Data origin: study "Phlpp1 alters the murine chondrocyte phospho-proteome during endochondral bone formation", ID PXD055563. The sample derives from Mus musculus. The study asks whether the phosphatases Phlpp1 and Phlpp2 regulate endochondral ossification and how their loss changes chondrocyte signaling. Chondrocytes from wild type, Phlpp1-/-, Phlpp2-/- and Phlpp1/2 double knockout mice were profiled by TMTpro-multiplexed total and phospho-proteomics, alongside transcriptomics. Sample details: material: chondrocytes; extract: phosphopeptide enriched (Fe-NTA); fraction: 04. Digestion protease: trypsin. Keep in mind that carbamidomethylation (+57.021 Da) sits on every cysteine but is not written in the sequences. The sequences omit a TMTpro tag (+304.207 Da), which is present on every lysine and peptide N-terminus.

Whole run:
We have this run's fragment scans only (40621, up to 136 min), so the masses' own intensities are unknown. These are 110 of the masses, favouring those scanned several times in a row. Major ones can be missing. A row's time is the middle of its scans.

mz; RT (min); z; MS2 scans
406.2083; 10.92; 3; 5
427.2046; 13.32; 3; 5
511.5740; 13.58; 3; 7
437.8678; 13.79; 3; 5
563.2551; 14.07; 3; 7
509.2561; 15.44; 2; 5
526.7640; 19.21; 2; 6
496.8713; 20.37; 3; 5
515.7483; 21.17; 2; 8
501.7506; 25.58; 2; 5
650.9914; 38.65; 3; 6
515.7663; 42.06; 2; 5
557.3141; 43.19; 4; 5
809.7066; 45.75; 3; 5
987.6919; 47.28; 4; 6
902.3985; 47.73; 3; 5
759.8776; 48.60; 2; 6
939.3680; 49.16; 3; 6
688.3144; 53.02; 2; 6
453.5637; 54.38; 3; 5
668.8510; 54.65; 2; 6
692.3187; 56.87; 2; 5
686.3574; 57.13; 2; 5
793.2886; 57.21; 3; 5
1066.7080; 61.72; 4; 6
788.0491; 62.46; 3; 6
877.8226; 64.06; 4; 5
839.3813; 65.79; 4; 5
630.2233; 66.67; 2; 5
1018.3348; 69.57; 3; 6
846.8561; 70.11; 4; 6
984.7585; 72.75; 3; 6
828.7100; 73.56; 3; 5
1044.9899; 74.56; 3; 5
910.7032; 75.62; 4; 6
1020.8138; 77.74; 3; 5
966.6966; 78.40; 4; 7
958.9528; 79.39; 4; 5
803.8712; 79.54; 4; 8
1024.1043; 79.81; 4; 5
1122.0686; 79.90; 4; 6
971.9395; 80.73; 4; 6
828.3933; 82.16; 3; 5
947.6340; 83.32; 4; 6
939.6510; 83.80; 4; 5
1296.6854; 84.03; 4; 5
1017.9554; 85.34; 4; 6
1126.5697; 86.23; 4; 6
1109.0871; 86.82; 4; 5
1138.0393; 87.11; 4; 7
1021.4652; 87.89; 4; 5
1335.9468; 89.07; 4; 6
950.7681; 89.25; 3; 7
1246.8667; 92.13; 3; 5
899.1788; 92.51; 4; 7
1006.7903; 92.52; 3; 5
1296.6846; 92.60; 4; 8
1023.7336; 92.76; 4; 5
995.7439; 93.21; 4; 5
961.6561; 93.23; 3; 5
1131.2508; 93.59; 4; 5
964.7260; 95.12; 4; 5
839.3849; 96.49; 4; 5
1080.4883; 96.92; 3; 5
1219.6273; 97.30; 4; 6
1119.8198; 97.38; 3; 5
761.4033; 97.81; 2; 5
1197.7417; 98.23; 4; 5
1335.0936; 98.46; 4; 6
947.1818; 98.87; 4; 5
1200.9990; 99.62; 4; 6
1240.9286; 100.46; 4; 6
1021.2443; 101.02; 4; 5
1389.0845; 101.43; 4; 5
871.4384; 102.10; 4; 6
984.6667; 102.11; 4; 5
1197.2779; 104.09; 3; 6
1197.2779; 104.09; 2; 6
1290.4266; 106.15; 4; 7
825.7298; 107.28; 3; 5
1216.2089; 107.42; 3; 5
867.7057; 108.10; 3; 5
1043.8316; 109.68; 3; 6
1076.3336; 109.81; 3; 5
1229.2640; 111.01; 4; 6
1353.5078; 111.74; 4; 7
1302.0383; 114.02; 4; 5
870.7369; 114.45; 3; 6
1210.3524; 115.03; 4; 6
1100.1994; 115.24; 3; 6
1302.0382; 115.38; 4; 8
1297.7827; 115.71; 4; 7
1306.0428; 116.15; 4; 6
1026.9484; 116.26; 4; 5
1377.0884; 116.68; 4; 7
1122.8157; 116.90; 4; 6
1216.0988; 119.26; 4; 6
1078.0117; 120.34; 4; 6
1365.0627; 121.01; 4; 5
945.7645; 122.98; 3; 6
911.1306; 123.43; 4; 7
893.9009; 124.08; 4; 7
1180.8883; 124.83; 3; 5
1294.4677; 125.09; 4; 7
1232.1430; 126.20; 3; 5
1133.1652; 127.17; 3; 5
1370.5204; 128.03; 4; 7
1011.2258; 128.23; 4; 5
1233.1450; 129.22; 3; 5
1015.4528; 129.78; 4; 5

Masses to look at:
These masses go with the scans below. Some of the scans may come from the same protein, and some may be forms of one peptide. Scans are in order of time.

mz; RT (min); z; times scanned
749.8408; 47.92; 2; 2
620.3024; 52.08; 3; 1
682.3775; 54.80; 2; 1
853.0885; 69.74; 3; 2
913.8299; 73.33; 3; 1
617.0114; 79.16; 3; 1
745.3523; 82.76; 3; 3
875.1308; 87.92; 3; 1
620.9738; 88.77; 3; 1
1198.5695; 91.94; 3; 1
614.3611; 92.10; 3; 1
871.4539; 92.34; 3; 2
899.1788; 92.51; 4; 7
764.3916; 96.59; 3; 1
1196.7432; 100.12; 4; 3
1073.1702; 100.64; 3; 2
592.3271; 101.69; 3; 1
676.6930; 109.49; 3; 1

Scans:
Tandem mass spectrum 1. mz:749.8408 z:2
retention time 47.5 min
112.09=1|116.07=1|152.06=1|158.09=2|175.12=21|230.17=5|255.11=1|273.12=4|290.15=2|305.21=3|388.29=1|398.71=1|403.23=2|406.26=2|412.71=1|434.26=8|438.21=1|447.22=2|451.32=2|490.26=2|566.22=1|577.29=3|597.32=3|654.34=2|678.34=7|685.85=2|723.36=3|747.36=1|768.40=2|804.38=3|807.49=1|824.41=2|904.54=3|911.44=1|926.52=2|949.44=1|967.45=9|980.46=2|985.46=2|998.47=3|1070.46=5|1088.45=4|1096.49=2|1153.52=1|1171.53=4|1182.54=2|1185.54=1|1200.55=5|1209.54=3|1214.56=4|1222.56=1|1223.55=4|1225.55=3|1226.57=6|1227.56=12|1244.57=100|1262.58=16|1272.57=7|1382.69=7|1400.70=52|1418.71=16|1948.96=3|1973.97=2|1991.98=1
Marked peaks: 112.09: Imm-R-17; 158.09: y1-17; 175.12: y1; 273.12: y2-17; 290.15: y2; 305.21: whole tag; 403.23: y3; 406.26: a1; 434.26: b1; 490.26: y4; 577.29: y5; 597.32: b2; 654.34: b3; 678.34: y6; 723.36: b4-98; 747.36: y7-98; 804.38: y8-98; 824.41: b5-98; 911.44: b6-98; 967.45: y9-98; 998.47: b7-98; 1209.54: b8
Interpretation: EYGS[+79.9663]TSSIDR [high, 98%]

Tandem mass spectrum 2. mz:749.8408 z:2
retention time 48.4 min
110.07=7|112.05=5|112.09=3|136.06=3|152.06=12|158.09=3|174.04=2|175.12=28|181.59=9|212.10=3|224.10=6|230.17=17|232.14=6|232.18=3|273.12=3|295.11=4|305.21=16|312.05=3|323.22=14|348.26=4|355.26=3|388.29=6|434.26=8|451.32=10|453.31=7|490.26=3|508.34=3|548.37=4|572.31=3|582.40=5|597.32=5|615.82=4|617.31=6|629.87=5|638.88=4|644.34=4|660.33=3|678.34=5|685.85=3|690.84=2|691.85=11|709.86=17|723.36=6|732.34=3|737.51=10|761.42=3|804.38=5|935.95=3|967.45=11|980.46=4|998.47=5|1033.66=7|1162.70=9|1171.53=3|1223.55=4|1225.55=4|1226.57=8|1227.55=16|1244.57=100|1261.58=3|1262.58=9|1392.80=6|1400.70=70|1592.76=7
Same precursor as scan 1. The peaks in common include scan 1's b1, b2, y1, y4 and y6.
Marked peaks: 112.09: Imm-R-17; 158.09: y1-17; 175.12: y1; 273.12: y2-17; 305.21: whole tag; 434.26: b1; 490.26: y4; 597.32: b2; 660.33: y6-18; 678.34: y6; 723.36: b4-98; 804.38: y8-98; 967.45: y9-98; 998.47: b7-98; 1226.57: b9-98
Interpretation: EYGS[+79.9663]TSSIDR [fairly high, 90%]

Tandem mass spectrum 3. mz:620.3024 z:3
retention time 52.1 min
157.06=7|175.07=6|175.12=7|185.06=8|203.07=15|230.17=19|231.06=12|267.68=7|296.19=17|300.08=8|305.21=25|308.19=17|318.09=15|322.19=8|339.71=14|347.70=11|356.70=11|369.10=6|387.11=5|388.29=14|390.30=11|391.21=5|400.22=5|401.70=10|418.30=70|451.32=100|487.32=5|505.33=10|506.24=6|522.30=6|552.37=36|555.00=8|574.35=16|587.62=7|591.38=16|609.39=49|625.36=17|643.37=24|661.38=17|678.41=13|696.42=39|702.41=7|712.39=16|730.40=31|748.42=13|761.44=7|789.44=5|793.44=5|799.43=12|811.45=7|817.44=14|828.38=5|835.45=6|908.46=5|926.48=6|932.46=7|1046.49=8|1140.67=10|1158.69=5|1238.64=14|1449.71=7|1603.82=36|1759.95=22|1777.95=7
Marked peaks: 157.06: internal-SS-18; 175.07: internal-SS; 185.06: internal-SN[+0.9840]-18; 203.07: internal-SN[+0.9840]; 231.06: internal-N[+0.9840]D; 267.68: y2-18^2+; 296.19: y3-18^2+; 300.08: internal-SN[+0.9840]D-18; 305.21: whole tag; 318.09: internal-SN[+0.9840]D; 339.71: y4-18^2+; 390.30: a1; 418.30: b1; 451.32: y1; 487.32: b2-18; 505.33: b2; 552.37: y2; 574.35: b3-98; 591.38: y3-18; 609.39: y3; 661.38: b4-98; 678.41: y4-18; 696.42: y4; 748.42: b5-98; 793.44: y5-18; 811.45: y5; 828.38: b5-18; 835.45: b6-98; 908.46: y6-18; 926.48: y6
Interpretation: LSS[+79.9663]SSSN[+0.9840]DSGTK [fairly high, 90%]

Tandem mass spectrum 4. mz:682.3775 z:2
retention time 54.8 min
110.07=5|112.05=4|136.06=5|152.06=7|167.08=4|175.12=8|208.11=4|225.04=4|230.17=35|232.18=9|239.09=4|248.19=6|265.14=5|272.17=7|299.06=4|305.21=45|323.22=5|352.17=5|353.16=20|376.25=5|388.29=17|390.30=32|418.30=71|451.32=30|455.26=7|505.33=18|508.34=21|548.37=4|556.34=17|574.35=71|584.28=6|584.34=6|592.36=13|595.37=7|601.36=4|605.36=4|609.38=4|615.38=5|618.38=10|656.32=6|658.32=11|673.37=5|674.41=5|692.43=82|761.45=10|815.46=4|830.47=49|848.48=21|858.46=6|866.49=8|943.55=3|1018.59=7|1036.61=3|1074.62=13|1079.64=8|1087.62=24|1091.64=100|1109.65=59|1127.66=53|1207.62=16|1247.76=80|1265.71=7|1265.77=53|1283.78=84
Marked peaks: 305.21: whole tag; 390.30: a1; 418.30: b1; 451.32: y1; 505.33: b2; 508.34: y2; 574.35: b3-98; 595.37: y3; 673.37: p-18^2+; 674.41: y4-18; 692.43: y4; 761.45: y5-98; 815.46: b6-98; 848.48: y6-98
Interpretation: ISS[+79.9663]PSGK [high, 99%]

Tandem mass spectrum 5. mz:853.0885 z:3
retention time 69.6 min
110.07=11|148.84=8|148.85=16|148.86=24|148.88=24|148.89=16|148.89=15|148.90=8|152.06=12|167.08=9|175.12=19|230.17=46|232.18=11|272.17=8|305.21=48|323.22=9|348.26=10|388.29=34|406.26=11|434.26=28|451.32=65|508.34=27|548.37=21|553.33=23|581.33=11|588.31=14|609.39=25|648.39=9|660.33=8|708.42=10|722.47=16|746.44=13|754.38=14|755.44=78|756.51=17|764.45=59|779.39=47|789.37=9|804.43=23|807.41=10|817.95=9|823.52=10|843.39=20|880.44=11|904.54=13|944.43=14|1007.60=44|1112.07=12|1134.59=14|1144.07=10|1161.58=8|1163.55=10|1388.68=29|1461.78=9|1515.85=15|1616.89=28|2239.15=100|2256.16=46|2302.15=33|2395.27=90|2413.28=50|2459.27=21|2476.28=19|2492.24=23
Marked peaks: 305.21: whole tag; 406.26: a1; 434.26: b1; 451.32: y1; 508.34: y2; 553.33: a2; 581.33: b2; 609.39: y3; 722.47: y4; 779.39: b4-64; 807.41: y12^2+; 823.52: y5; 843.39: b4; 880.44: b5-64; 944.43: b5; 1007.60: y7; 1163.55: b8-64; 1515.85: y12-98; 1616.89: y13-98
Interpretation: EFM[+15.9949]DTPGERS[+79.9663]PSTLTGK [high, 98%]

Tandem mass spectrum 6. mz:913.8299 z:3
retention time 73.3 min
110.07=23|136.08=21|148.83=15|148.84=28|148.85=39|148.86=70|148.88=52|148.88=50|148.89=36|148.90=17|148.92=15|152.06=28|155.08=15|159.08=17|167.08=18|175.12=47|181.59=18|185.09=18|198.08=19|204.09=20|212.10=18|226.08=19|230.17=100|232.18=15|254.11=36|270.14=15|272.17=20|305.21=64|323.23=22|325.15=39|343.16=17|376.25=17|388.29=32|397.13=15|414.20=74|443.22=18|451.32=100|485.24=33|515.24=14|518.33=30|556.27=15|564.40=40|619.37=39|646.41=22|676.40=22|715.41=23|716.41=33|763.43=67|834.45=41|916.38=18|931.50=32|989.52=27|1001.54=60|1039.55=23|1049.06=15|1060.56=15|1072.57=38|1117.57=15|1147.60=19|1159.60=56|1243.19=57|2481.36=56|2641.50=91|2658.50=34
Marked peaks: 305.21: whole tag; 451.32: y1; 518.33: b3; 564.40: y2; 676.40: b5; 763.43: b6; 931.50: y12-18^2+; 989.52: b8; 1039.55: b17-98^2+; 1060.56: b9; 1147.60: b10
Interpretation: GGVTGSPEASISGS[+79.9663]KGDLK [low, 55%] or GGVTGSPEASIS[+79.9663]GSKGDLK [low, 40%]
The doubt is over which residue is modified.

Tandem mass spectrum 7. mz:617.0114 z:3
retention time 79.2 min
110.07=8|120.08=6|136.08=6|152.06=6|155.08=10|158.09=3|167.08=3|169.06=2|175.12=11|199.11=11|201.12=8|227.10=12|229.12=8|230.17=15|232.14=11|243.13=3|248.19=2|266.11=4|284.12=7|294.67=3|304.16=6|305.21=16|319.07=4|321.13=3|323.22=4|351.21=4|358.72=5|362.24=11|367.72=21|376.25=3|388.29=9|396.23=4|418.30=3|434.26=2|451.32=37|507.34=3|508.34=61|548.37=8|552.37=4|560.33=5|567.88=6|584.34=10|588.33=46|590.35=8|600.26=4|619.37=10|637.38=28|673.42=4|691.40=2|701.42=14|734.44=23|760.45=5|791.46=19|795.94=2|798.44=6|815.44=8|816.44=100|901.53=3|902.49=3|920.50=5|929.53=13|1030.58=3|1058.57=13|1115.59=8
Marked peaks: 155.08: internal-GP; 199.11: internal-PE-28; 201.12: internal-ID-28; 227.10: internal-PE; 229.12: internal-ID; 243.13: internal-EI; 266.11: internal-EGP-18; 284.12: internal-EGP; 305.21: whole tag; 358.72: y4-18^2+; 362.24: b1; 367.72: y4^2+; 396.23: y5^2+; 451.32: y1; 508.34: y2; 560.33: a3; 588.33: b3; 619.37: y3-18; 637.38: y3; 673.42: a4; 701.42: b4; 734.44: y4; 791.46: y5; 816.44: b5; 901.53: a6; 902.49: y6-18; 920.50: y6; 929.53: b6; 1030.58: a7; 1058.57: b7; 1115.59: b8
Interpretation: GPEIDIEGPEGK [high, 99%]

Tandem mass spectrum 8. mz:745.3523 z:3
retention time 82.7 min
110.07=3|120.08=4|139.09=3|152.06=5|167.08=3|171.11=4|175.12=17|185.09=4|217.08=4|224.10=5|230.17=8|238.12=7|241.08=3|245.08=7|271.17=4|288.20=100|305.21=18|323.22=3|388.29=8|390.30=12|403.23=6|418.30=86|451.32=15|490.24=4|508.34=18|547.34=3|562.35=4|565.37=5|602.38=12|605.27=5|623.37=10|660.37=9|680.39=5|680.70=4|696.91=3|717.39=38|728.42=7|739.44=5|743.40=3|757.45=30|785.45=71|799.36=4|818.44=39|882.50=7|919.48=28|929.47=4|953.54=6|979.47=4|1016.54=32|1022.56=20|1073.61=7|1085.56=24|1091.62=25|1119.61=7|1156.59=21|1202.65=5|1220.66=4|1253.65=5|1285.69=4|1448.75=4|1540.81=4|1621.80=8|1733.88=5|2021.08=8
Marked peaks: 167.08: internal-PS-18; 171.11: internal-AV; 175.12: y1; 185.09: internal-PS; 271.17: y2-17; 288.20: y2; 305.21: whole tag; 390.30: a1; 403.23: y3; 418.30: b1; 602.38: b3; 660.37: y6; 717.39: y7; 728.42: b5-98; 785.45: b6-98; 818.44: y8; 882.50: b7-98; 919.48: y9; 953.54: b8-98; 1016.54: y10; 1085.56: y11-98; 1156.59: y12-98; 1253.65: y13-98
Interpretation: LPSGS[+79.9663]GPAS[+79.9663]PTTGSAVDIR [high, 98%]

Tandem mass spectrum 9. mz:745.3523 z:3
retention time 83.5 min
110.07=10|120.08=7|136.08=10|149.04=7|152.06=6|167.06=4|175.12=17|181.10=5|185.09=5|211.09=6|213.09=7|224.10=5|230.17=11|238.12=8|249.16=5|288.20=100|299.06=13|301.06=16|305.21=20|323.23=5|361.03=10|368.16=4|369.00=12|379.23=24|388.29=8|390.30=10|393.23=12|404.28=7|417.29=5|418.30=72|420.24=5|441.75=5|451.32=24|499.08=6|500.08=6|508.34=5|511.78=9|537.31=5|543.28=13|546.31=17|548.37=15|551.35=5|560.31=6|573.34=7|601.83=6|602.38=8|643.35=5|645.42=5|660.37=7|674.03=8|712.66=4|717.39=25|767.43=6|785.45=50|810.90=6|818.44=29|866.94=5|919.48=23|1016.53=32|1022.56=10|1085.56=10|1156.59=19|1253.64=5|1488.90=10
The same precursor as scan 8. Shared peaks include that scan's b3, y1, y2, y6, y7, y8, y9 and y10.
Marked peaks: 175.12: y1; 185.09: internal-PS; 288.20: y2; 305.21: whole tag; 390.30: a1; 418.30: b1; 543.28: y11-98^2+; 573.34: y5; 602.38: b3; 643.35: y6-17; 660.37: y6; 717.39: y7; 785.45: b6-98; 818.44: y8; 919.48: y9; 1016.53: y10; 1085.56: y11-98; 1156.59: y12-98; 1253.64: y13-98
Interpretation: LPSGS[+79.9663]GPAS[+79.9663]PTTGSAVDIR [fairly high, 95%]

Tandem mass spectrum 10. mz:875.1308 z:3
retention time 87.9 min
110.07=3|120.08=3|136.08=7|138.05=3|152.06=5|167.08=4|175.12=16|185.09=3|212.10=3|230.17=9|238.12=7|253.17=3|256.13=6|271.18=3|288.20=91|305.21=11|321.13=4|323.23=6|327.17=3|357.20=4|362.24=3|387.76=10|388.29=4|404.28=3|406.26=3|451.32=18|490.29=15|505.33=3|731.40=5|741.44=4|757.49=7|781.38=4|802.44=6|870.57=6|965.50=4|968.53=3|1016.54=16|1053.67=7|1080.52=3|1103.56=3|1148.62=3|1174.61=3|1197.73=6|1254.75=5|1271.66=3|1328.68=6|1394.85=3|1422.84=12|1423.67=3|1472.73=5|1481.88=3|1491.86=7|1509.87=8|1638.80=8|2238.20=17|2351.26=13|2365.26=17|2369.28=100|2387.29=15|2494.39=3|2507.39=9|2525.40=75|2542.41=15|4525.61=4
Against scan 8, the neutral mass is about 389.34 Da heavier. Recurring here: scan 8's y1, y2 and y10.
Marked peaks: 175.12: y1; 238.12: internal-PAS-18; 256.13: internal-PAS; 271.18: y2-17; 288.20: y2; 305.21: whole tag; 387.76: b4^2+; 406.26: b1; 505.33: b2; 757.49: b4-17; 870.57: b5-17; 1016.54: y10; 1053.67: b7-98; 1103.56: y11; 1174.61: y12; 1197.73: b9-98; 1254.75: b10-98; 1271.66: y13; 1328.68: y14; 1422.84: b12-98; 1472.73: y16; 1509.87: b13-98; 1638.80: y18-98; 2238.20: b21-98
Interpretation: TVIRLPS[+79.9663]GSGPASPTTGSAVDIR [fairly high, 95%]

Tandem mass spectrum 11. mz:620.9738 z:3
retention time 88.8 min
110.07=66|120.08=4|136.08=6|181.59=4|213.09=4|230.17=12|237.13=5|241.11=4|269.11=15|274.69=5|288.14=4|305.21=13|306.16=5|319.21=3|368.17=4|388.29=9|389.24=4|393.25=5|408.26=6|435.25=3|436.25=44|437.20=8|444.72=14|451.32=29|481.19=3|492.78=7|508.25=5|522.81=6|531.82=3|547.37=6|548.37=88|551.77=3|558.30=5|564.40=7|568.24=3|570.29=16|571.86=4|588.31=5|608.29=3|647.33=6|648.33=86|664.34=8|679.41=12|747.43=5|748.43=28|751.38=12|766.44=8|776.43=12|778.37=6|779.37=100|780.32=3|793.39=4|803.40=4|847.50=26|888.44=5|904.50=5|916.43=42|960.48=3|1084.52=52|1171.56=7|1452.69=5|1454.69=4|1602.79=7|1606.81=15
Marked peaks: 110.07: Imm-H; 213.09: internal-PD; 237.13: internal-HV; 241.11: internal-MH-28; 269.11: internal-MH; 274.69: y2^2+; 305.21: whole tag; 368.17: internal-MHV; 408.26: a1; 436.25: b1; 451.32: y1; 481.19: internal-PDMH; 492.78: y6-98^2+; 508.25: b6^2+; 548.37: y2; 558.30: y7-98^2+; 588.31: p-98^3+; 608.29: b8-98^2+; 648.33: b3; 664.34: y9-98^2+; 679.41: y3; 748.43: y4-98; 751.38: a4; 779.37: b4; 847.50: y5-98; 888.44: a5; 916.43: b5; 1084.52: b7-98
Interpretation: MPDMHVS[+79.9663]MPK [high, 99%]

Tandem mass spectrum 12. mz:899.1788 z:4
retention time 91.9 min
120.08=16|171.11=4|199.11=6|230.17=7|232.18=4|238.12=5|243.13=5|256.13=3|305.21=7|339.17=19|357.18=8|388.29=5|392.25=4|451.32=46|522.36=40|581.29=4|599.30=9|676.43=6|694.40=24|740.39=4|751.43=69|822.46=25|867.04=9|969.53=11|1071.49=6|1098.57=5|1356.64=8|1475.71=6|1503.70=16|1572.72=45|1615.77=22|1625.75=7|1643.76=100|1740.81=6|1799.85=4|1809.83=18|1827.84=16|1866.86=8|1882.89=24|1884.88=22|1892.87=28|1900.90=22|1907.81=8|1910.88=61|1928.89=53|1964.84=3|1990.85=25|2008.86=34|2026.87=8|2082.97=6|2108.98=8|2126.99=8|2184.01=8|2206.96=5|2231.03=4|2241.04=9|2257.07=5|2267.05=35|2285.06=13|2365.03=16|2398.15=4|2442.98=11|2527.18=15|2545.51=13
Marked peaks: 120.08: Imm-F; 171.11: internal-TP-28; 199.11: internal-TP; 238.12: internal-APS-18; 243.13: internal-LE; 256.13: internal-APS; 305.21: whole tag; 357.18: internal-APST; 392.25: b1; 451.32: y1; 522.36: y2; 599.30: internal-PTGTLE; 694.40: y4; 740.39: b4; 751.43: y5; 822.46: y6; 969.53: y7; 1071.49: b7; 1098.57: y8; 1356.64: b9; 1475.71: a10; 1503.70: b10; 1572.72: b11-98; 1643.76: b12-98; 1740.81: b13-98; 1827.84: b14-98; 1907.81: b14-18; 1928.89: b15-98; 2008.86: b15-18; 2026.87: b15; 2126.99: b17-98; 2184.01: b18-98; 2206.96: b17-18; 2285.06: b19-98; 2365.03: b19-18; 2398.15: b20-98; 2527.18: b21-98
Interpretation: SNSFSDEREFS[+79.9663]APSTPTGTLEFAGGDAK [fairly high, 90%] or SNSFSDEREFSAPS[+79.9663]TPTGTLEFAGGDAK [very low, 5%]
The doubt is over which residue is modified.

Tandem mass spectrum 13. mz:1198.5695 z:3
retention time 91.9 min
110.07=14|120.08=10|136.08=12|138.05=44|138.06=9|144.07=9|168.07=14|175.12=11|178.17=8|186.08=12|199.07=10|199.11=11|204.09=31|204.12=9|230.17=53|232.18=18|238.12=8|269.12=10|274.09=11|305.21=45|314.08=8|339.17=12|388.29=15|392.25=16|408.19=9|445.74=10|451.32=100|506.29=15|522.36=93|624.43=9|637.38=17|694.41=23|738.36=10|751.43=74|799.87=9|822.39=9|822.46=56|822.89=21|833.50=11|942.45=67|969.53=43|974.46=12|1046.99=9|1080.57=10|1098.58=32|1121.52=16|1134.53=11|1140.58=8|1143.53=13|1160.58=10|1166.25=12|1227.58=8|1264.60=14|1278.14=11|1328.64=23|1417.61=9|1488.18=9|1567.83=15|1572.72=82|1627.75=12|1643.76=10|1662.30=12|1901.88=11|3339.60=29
Same neutral mass as scan 12, at another charge and at about the same time. Recurring here: scan 12's b1, y1, y2, y4, y5, y6, y7 and y8.
Marked peaks: 120.08: Imm-F; 199.11: internal-TP; 305.21: whole tag; 392.25: b1; 451.32: y1; 506.29: b2; 522.36: y2; 637.38: y3; 694.41: y4; 751.43: y5; 822.39: b12-98^2+; 822.46: y6; 942.45: b6; 969.53: y7; 1080.57: y8-18; 1098.58: y8; 1227.58: b8; 1567.83: y13; 1572.72: b11-98; 1643.76: b12-98
Interpretation: SNSFSDEREFS[+79.9663]APSTPTGTLEFAGGDAK [medium, 75%] or SNSFSDEREFSAPST[+79.9663]PTGTLEFAGGDAK [very low, 15%] or SNSFSDEREFSAPS[+79.9663]TPTGTLEFAGGDAK [very low, 5%]
The doubt is over which residue is modified.

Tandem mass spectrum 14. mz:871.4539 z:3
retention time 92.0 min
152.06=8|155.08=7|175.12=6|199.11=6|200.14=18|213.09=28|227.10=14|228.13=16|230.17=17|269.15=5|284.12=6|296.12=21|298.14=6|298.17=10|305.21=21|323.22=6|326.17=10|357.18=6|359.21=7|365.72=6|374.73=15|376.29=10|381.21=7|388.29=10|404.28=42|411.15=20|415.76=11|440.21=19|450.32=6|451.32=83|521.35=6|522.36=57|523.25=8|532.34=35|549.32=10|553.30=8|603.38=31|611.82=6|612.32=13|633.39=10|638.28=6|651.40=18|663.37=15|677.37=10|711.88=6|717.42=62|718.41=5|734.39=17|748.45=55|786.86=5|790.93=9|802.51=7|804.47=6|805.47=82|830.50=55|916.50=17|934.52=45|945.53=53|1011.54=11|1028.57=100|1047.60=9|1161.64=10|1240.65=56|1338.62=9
Marked peaks: 155.08: internal-GP; 199.11: internal-PE-28; 200.14: internal-NL-28; 213.09: internal-PD; 227.10: internal-PE; 228.13: internal-NL; 284.12: internal-EGP; 298.14: internal-PEA; 305.21: whole tag; 326.17: internal-PDI; 357.18: internal-NIE; 365.72: y4-18^2+; 374.73: y4^2+; 376.29: a1; 404.28: b1; 440.21: internal-PDIN; 451.32: y1; 522.36: y2; 532.34: b2; 553.30: internal-PDINI; 603.38: b3; 633.39: y3-18; 651.40: y3; 717.42: b4; 748.45: y4; 802.51: a5; 805.47: y5; 830.50: b5; 916.50: y6-18; 934.52: y6; 945.53: b6; 1028.57: b7-98; 1047.60: y7; 1161.64: y8; 1240.65: b9-98; 1338.62: b9
Interpretation: VQANLDT[+79.9663]PDINIEGPEAK [high, 99%]

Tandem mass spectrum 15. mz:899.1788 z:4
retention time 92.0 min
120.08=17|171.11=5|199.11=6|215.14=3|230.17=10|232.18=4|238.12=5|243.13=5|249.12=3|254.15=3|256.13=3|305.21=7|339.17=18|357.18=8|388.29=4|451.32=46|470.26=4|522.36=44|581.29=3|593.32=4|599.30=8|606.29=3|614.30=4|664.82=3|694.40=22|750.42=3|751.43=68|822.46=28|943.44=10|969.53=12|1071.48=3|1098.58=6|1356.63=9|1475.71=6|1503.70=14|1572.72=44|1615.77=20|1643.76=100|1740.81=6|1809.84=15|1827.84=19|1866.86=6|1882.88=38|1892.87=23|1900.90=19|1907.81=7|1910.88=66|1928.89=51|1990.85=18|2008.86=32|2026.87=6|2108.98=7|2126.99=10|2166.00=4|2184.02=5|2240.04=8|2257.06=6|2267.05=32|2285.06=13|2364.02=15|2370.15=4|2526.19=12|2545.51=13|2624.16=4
Same precursor as scan 12 and at about the same time. Shared peaks include scan 12's b15, y1, y2, y4, y5, y6, y7 and y8.
Marked peaks: 120.08: Imm-F; 171.11: internal-TP-28; 199.11: internal-TP; 215.14: internal-TL; 238.12: internal-APS-18; 243.13: internal-LE; 256.13: internal-APS; 305.21: whole tag; 357.18: internal-APST; 451.32: y1; 470.26: internal-PTGTL; 522.36: y2; 593.32: b3; 599.30: internal-PTGTLE; 614.30: b8^2+; 694.40: y4; 751.43: y5; 822.46: y6; 969.53: y7; 1071.48: b7; 1098.58: y8; 1356.63: b9; 1475.71: a10; 1503.70: b10; 1572.72: b11-98; 1643.76: b12-98; 1740.81: b13-98; 1827.84: b14-98; 1907.81: b14-18; 1928.89: b15-98; 2008.86: b15-18; 2026.87: b15; 2126.99: b17-98; 2184.02: b18-98; 2285.06: b19-98
Interpretation: SNSFSDEREFS[+79.9663]APSTPTGTLEFAGGDAK [fairly high, 95%]

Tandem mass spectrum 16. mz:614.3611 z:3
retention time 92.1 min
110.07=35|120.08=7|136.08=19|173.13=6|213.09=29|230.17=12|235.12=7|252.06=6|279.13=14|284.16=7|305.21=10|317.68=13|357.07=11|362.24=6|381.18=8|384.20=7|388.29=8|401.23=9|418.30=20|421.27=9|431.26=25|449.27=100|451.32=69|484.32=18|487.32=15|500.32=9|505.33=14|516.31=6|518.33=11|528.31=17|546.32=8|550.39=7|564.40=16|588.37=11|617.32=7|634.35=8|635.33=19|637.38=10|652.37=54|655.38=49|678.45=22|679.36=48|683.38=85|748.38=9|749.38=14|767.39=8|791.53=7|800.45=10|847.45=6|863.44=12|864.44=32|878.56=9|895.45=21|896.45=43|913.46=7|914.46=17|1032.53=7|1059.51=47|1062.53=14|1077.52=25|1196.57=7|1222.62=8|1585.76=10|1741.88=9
Marked peaks: 305.21: whole tag; 418.30: b1; 451.32: y1; 487.32: b2-18; 505.33: b2; 564.40: y2; 588.37: b3-64; 634.35: b3-18; 652.37: b3; 678.45: y3; 791.53: y4; 800.45: b5-64; 864.44: b5; 878.56: y5; 1032.53: b7-18
Interpretation: ISM[+15.9949]PDVSLNLK [high, 99%]

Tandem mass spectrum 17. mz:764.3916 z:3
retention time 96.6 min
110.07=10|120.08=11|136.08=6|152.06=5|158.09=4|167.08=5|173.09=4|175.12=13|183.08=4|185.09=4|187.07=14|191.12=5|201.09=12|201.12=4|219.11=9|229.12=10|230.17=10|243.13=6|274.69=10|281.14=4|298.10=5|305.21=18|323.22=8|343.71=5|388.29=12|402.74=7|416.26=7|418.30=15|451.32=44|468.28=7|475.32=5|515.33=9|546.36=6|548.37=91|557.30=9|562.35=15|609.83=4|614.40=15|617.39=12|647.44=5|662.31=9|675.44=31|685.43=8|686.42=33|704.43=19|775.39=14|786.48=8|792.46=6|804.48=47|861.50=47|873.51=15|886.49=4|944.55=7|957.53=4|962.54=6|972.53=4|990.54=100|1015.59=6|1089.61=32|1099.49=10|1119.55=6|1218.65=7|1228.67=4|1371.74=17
Marked peaks: 173.09: internal-EA-28; 183.08: internal-EA-18; 187.07: internal-EG; 201.09: internal-EA; 201.12: internal-SL; 229.12: internal-EV; 243.13: internal-LE; 274.69: y2^2+; 305.21: whole tag; 418.30: b1; 451.32: y1; 475.32: b2; 548.37: y2; 562.35: b3; 617.39: y3-98; 647.44: a4; 675.44: b4; 704.43: y4-98; 804.48: b5; 861.50: b6; 962.54: a7; 972.53: b7-18; 990.54: b7; 1089.61: b8; 1218.65: b9
Interpretation: LGSLEGEVEAEASS[+79.9663]PK [fairly high, 90%] or LGSLEGEVEAEAS[+79.9663]SPK [very low, 10%]
The doubt is over which residue is modified.

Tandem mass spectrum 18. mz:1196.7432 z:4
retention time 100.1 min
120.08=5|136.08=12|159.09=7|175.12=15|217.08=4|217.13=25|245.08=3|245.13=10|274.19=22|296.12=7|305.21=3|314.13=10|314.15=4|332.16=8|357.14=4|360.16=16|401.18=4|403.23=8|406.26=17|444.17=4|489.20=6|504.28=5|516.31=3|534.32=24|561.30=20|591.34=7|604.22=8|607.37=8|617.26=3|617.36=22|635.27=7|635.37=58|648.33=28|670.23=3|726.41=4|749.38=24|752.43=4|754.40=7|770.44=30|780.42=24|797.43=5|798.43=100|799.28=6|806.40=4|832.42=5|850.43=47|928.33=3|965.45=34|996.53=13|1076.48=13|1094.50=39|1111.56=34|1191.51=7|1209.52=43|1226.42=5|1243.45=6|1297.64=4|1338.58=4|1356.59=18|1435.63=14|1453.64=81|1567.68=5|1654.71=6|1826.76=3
Marked peaks: 120.08: Imm-F; 136.08: Imm-Y; 159.09: Imm-W; 175.12: y1; 217.08: internal-TD; 217.13: internal-PF-28; 245.08: internal-DE; 245.13: internal-PF; 274.19: y2; 296.12: internal-PTD-18; 305.21: whole tag; 314.13: internal-PTD; 314.15: internal-PFS-18; 332.16: internal-PFS; 360.16: internal-PFD; 403.23: y3; 406.26: b1; 489.20: internal-PFDE; 504.28: y4; 516.31: b2-18; 534.32: b2; 561.30: y5; 604.22: internal-PFDED; 607.37: a3; 617.36: b3-18; 635.27: internal-PFSSTD; 635.37: b3; 648.33: y6; 749.38: y7; 770.44: a4; 780.42: b4-18; 798.43: b4; 832.42: y8-18; 850.43: y8; 965.45: y9; 996.53: b6; 1076.48: y10-18; 1094.50: y10; 1111.56: b7; 1191.51: y11-18; 1209.52: y11; 1297.64: b8; 1338.58: y12-18; 1356.59: y12; 1435.63: y13-18; 1453.64: y13; 1567.68: y14; 1654.71: y15; 1826.76: y17
Interpretation: TQTYPTDWS[+79.9663]DDESNNPFSSTDANGDSNPFDEDTTSGTEVR [very low, 20%] or TQTYPTDWSDDESNNPFS[+79.9663]STDANGDSNPFDEDTTSGTEVR [very low, 20%] or TQTYPTDWSDDESNNPFSS[+79.9663]TDANGDSNPFDEDTTSGTEVR [very low, 20%] or TQTYPTDWSDDES[+79.9663]NNPFSSTDANGDSNPFDEDTTSGTEVR [very low, 20%]
The doubt is over which residue is modified.

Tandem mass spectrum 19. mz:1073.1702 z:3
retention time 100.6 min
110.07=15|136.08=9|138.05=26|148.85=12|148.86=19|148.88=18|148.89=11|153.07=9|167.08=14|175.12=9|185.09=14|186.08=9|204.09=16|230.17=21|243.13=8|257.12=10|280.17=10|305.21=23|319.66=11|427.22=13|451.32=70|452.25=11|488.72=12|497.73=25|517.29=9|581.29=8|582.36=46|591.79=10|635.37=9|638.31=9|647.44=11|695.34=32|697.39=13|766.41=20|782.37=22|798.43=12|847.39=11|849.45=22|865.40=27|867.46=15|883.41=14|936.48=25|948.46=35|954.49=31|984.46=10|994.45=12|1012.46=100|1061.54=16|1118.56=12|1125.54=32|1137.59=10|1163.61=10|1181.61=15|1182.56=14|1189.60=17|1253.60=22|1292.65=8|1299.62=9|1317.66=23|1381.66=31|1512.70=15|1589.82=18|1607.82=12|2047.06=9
Marked peaks: 167.08: internal-PS-18; 185.09: internal-PS; 243.13: internal-EI; 257.12: internal-GAQ; 305.21: whole tag; 427.22: internal-PSLE; 451.32: y1; 452.25: b1; 517.29: b2-64; 581.29: b2; 582.36: y2; 638.31: b3; 695.34: b4; 697.39: y3; 766.41: y4-98; 782.37: b5; 865.40: b6-18; 867.46: y5-98; 883.41: b6; 948.46: b7-64; 954.49: y6-98; 984.46: a7; 994.45: b7-18; 1012.46: b7; 1061.54: b8-64; 1118.56: b9-64; 1125.54: b8; 1181.61: y9-98; 1182.56: b9; 1189.60: b10-64; 1253.60: b10; 1317.66: b11-64; 1381.66: b11; 1512.70: b12; 1607.82: y13-98
Interpretation: M[+15.9949]EGGSTEIGAQMPSLEGGLSTS[+79.9663]DMK [fairly high, 95%]

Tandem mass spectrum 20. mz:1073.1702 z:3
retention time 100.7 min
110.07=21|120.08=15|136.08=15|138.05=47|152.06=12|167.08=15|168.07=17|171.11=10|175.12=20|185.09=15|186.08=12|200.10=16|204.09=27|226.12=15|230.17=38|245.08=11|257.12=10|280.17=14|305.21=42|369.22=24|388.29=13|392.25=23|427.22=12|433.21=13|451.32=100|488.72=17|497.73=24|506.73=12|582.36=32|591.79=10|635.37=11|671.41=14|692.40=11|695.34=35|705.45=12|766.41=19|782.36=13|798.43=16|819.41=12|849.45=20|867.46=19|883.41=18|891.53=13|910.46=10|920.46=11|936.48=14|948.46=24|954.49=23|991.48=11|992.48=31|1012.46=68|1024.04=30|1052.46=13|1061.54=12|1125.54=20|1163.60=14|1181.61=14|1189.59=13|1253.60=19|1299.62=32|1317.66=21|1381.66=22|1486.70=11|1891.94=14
The same precursor as scan 19 and at about the same time. The peaks in common include that scan's b5, b6, b7, b8, b10, b11, y1 and y2.
Marked peaks: 257.12: internal-GAQ; 305.21: whole tag; 427.22: internal-PSLE; 451.32: y1; 582.36: y2; 695.34: b4; 766.41: y4-98; 782.36: b5; 819.41: b6-64; 867.46: y5-98; 883.41: b6; 948.46: b7-64; 954.49: y6-98; 1012.46: b7; 1052.46: y6; 1061.54: b8-64; 1125.54: b8; 1181.61: y9-98; 1189.59: b10-64; 1253.60: b10; 1317.66: b11-64; 1381.66: b11
Interpretation: M[+15.9949]EGGSTEIGAQMPSLEGGLSTS[+79.9663]DMK [fairly high, 95%]

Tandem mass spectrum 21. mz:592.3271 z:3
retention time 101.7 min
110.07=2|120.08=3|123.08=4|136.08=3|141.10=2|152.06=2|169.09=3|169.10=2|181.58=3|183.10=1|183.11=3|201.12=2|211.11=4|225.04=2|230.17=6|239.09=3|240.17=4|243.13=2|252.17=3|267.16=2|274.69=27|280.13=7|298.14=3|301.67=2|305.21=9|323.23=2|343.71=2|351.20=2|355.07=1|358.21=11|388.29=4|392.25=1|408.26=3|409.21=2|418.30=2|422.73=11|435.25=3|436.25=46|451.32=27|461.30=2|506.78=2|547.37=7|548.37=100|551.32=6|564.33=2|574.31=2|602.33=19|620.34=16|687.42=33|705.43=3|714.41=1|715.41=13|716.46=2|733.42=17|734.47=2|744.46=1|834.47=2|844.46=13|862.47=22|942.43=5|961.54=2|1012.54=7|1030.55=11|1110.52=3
Marked peaks: 243.13: internal-LE; 274.69: y2^2+; 305.21: whole tag; 408.26: a1; 436.25: b1; 451.32: y1; 548.37: y2; 602.33: b3-98; 715.41: b4-98; 716.46: y4-18; 734.47: y4; 844.46: b5-98; 942.43: b5; 1030.55: b7-98; 1110.52: b7-18
Interpretation: MPS[+79.9663]LEVSVPK [high, 98%]

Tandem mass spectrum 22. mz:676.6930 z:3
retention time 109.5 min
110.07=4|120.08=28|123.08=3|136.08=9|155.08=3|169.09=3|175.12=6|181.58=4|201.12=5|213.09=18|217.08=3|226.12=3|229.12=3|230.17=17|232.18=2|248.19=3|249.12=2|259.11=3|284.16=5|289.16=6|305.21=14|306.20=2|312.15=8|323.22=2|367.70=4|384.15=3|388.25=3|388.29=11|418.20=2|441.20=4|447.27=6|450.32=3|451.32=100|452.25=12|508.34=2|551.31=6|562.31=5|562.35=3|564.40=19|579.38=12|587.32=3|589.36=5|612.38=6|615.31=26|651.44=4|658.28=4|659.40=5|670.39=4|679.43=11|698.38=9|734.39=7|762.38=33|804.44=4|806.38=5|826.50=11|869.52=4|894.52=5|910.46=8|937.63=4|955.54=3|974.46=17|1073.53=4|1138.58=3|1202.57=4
Marked peaks: 120.08: Imm-F; 136.08: Imm-Y; 201.12: internal-VE-28; 213.09: internal-PD; 229.12: internal-VE; 305.21: whole tag; 312.15: internal-PDV; 441.20: internal-PDVE; 451.32: y1; 452.25: b1; 551.31: b2-64; 564.40: y2; 587.32: a2; 615.31: b2; 679.43: y3; 698.38: y9-18^2+; 734.39: a3; 762.38: b3; 826.50: y4; 910.46: b5-64; 955.54: y5; 974.46: b5; 1073.53: b6; 1138.58: b7-64; 1202.57: b7
Interpretation: M[+15.9949]YFPDVEFDIK [high, 99%]

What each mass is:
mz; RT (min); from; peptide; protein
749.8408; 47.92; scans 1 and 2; EYGS[+79.9663]TSSIDR; Sipa1l2
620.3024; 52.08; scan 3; LSS[+79.9663]SSSN[+0.9840]DSGTK; Ahnak
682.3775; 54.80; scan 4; ISS[+79.9663]PSGK; Ahnak
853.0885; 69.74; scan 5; EFM[+15.9949]DTPGERS[+79.9663]PSTLTGK; Sipa1l2
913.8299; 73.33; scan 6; GGVTGSPEASISGS[+79.9663]KGDLK (site uncertain); Ahnak
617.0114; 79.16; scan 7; GPEIDIEGPEGK; Ahnak
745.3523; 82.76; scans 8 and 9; LPSGS[+79.9663]GPAS[+79.9663]PTTGSAVDIR; Ahnak
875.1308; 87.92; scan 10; TVIRLPS[+79.9663]GSGPASPTTGSAVDIR; Ahnak
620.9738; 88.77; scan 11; MPDMHVS[+79.9663]MPK; Ahnak
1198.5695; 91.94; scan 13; SNSFSDEREFS[+79.9663]APSTPTGTLEFAGGDAK (site uncertain); Ahnak
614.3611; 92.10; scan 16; ISM[+15.9949]PDVSLNLK; Ahnak
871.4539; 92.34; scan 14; VQANLDT[+79.9663]PDINIEGPEAK; Ahnak
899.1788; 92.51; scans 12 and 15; SNSFSDEREFS[+79.9663]APSTPTGTLEFAGGDAK; Ahnak
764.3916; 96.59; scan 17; LGSLEGEVEAEASS[+79.9663]PK (site uncertain); Ahnak
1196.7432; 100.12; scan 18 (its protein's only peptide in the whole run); TQTYPTDWS[+79.9663]DDESNNPFSSTDANGDSNPFDEDTTSGTEVR (site uncertain); Pacsin2 (rests on one peptide)
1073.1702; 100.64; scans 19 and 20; M[+15.9949]EGGSTEIGAQMPSLEGGLSTS[+79.9663]DMK; Ahnak
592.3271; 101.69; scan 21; MPS[+79.9663]LEVSVPK; Ahnak
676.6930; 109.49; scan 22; M[+15.9949]YFPDVEFDIK; Ahnak

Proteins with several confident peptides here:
- Scans 1, 2 and 5: 2 peptides of Signal-induced proliferation-associated 1-like protein 2 (Sipa1l2, Q80TE4). These scans cover residues 192-201 and 1641-1657 of its 1722 residues.
- Scans 3, 4, 6, 7, 8, 9, 10, 11, 12, 13, 14, 15, 16, 17, 19, 20, 21 and 22: 14 peptides of AHNAK nucleoprotein (Ahnak, E9Q616). These scans cover residues 205-227, 563-569, 1572-1582, 3011-3020, 4268-4279, 4684-4693, 4868-4878, 4944-4961, 5028-5052, 5499-5517, 5523-5538, 5553-5580 and 5628-5639 of its 5656 residues.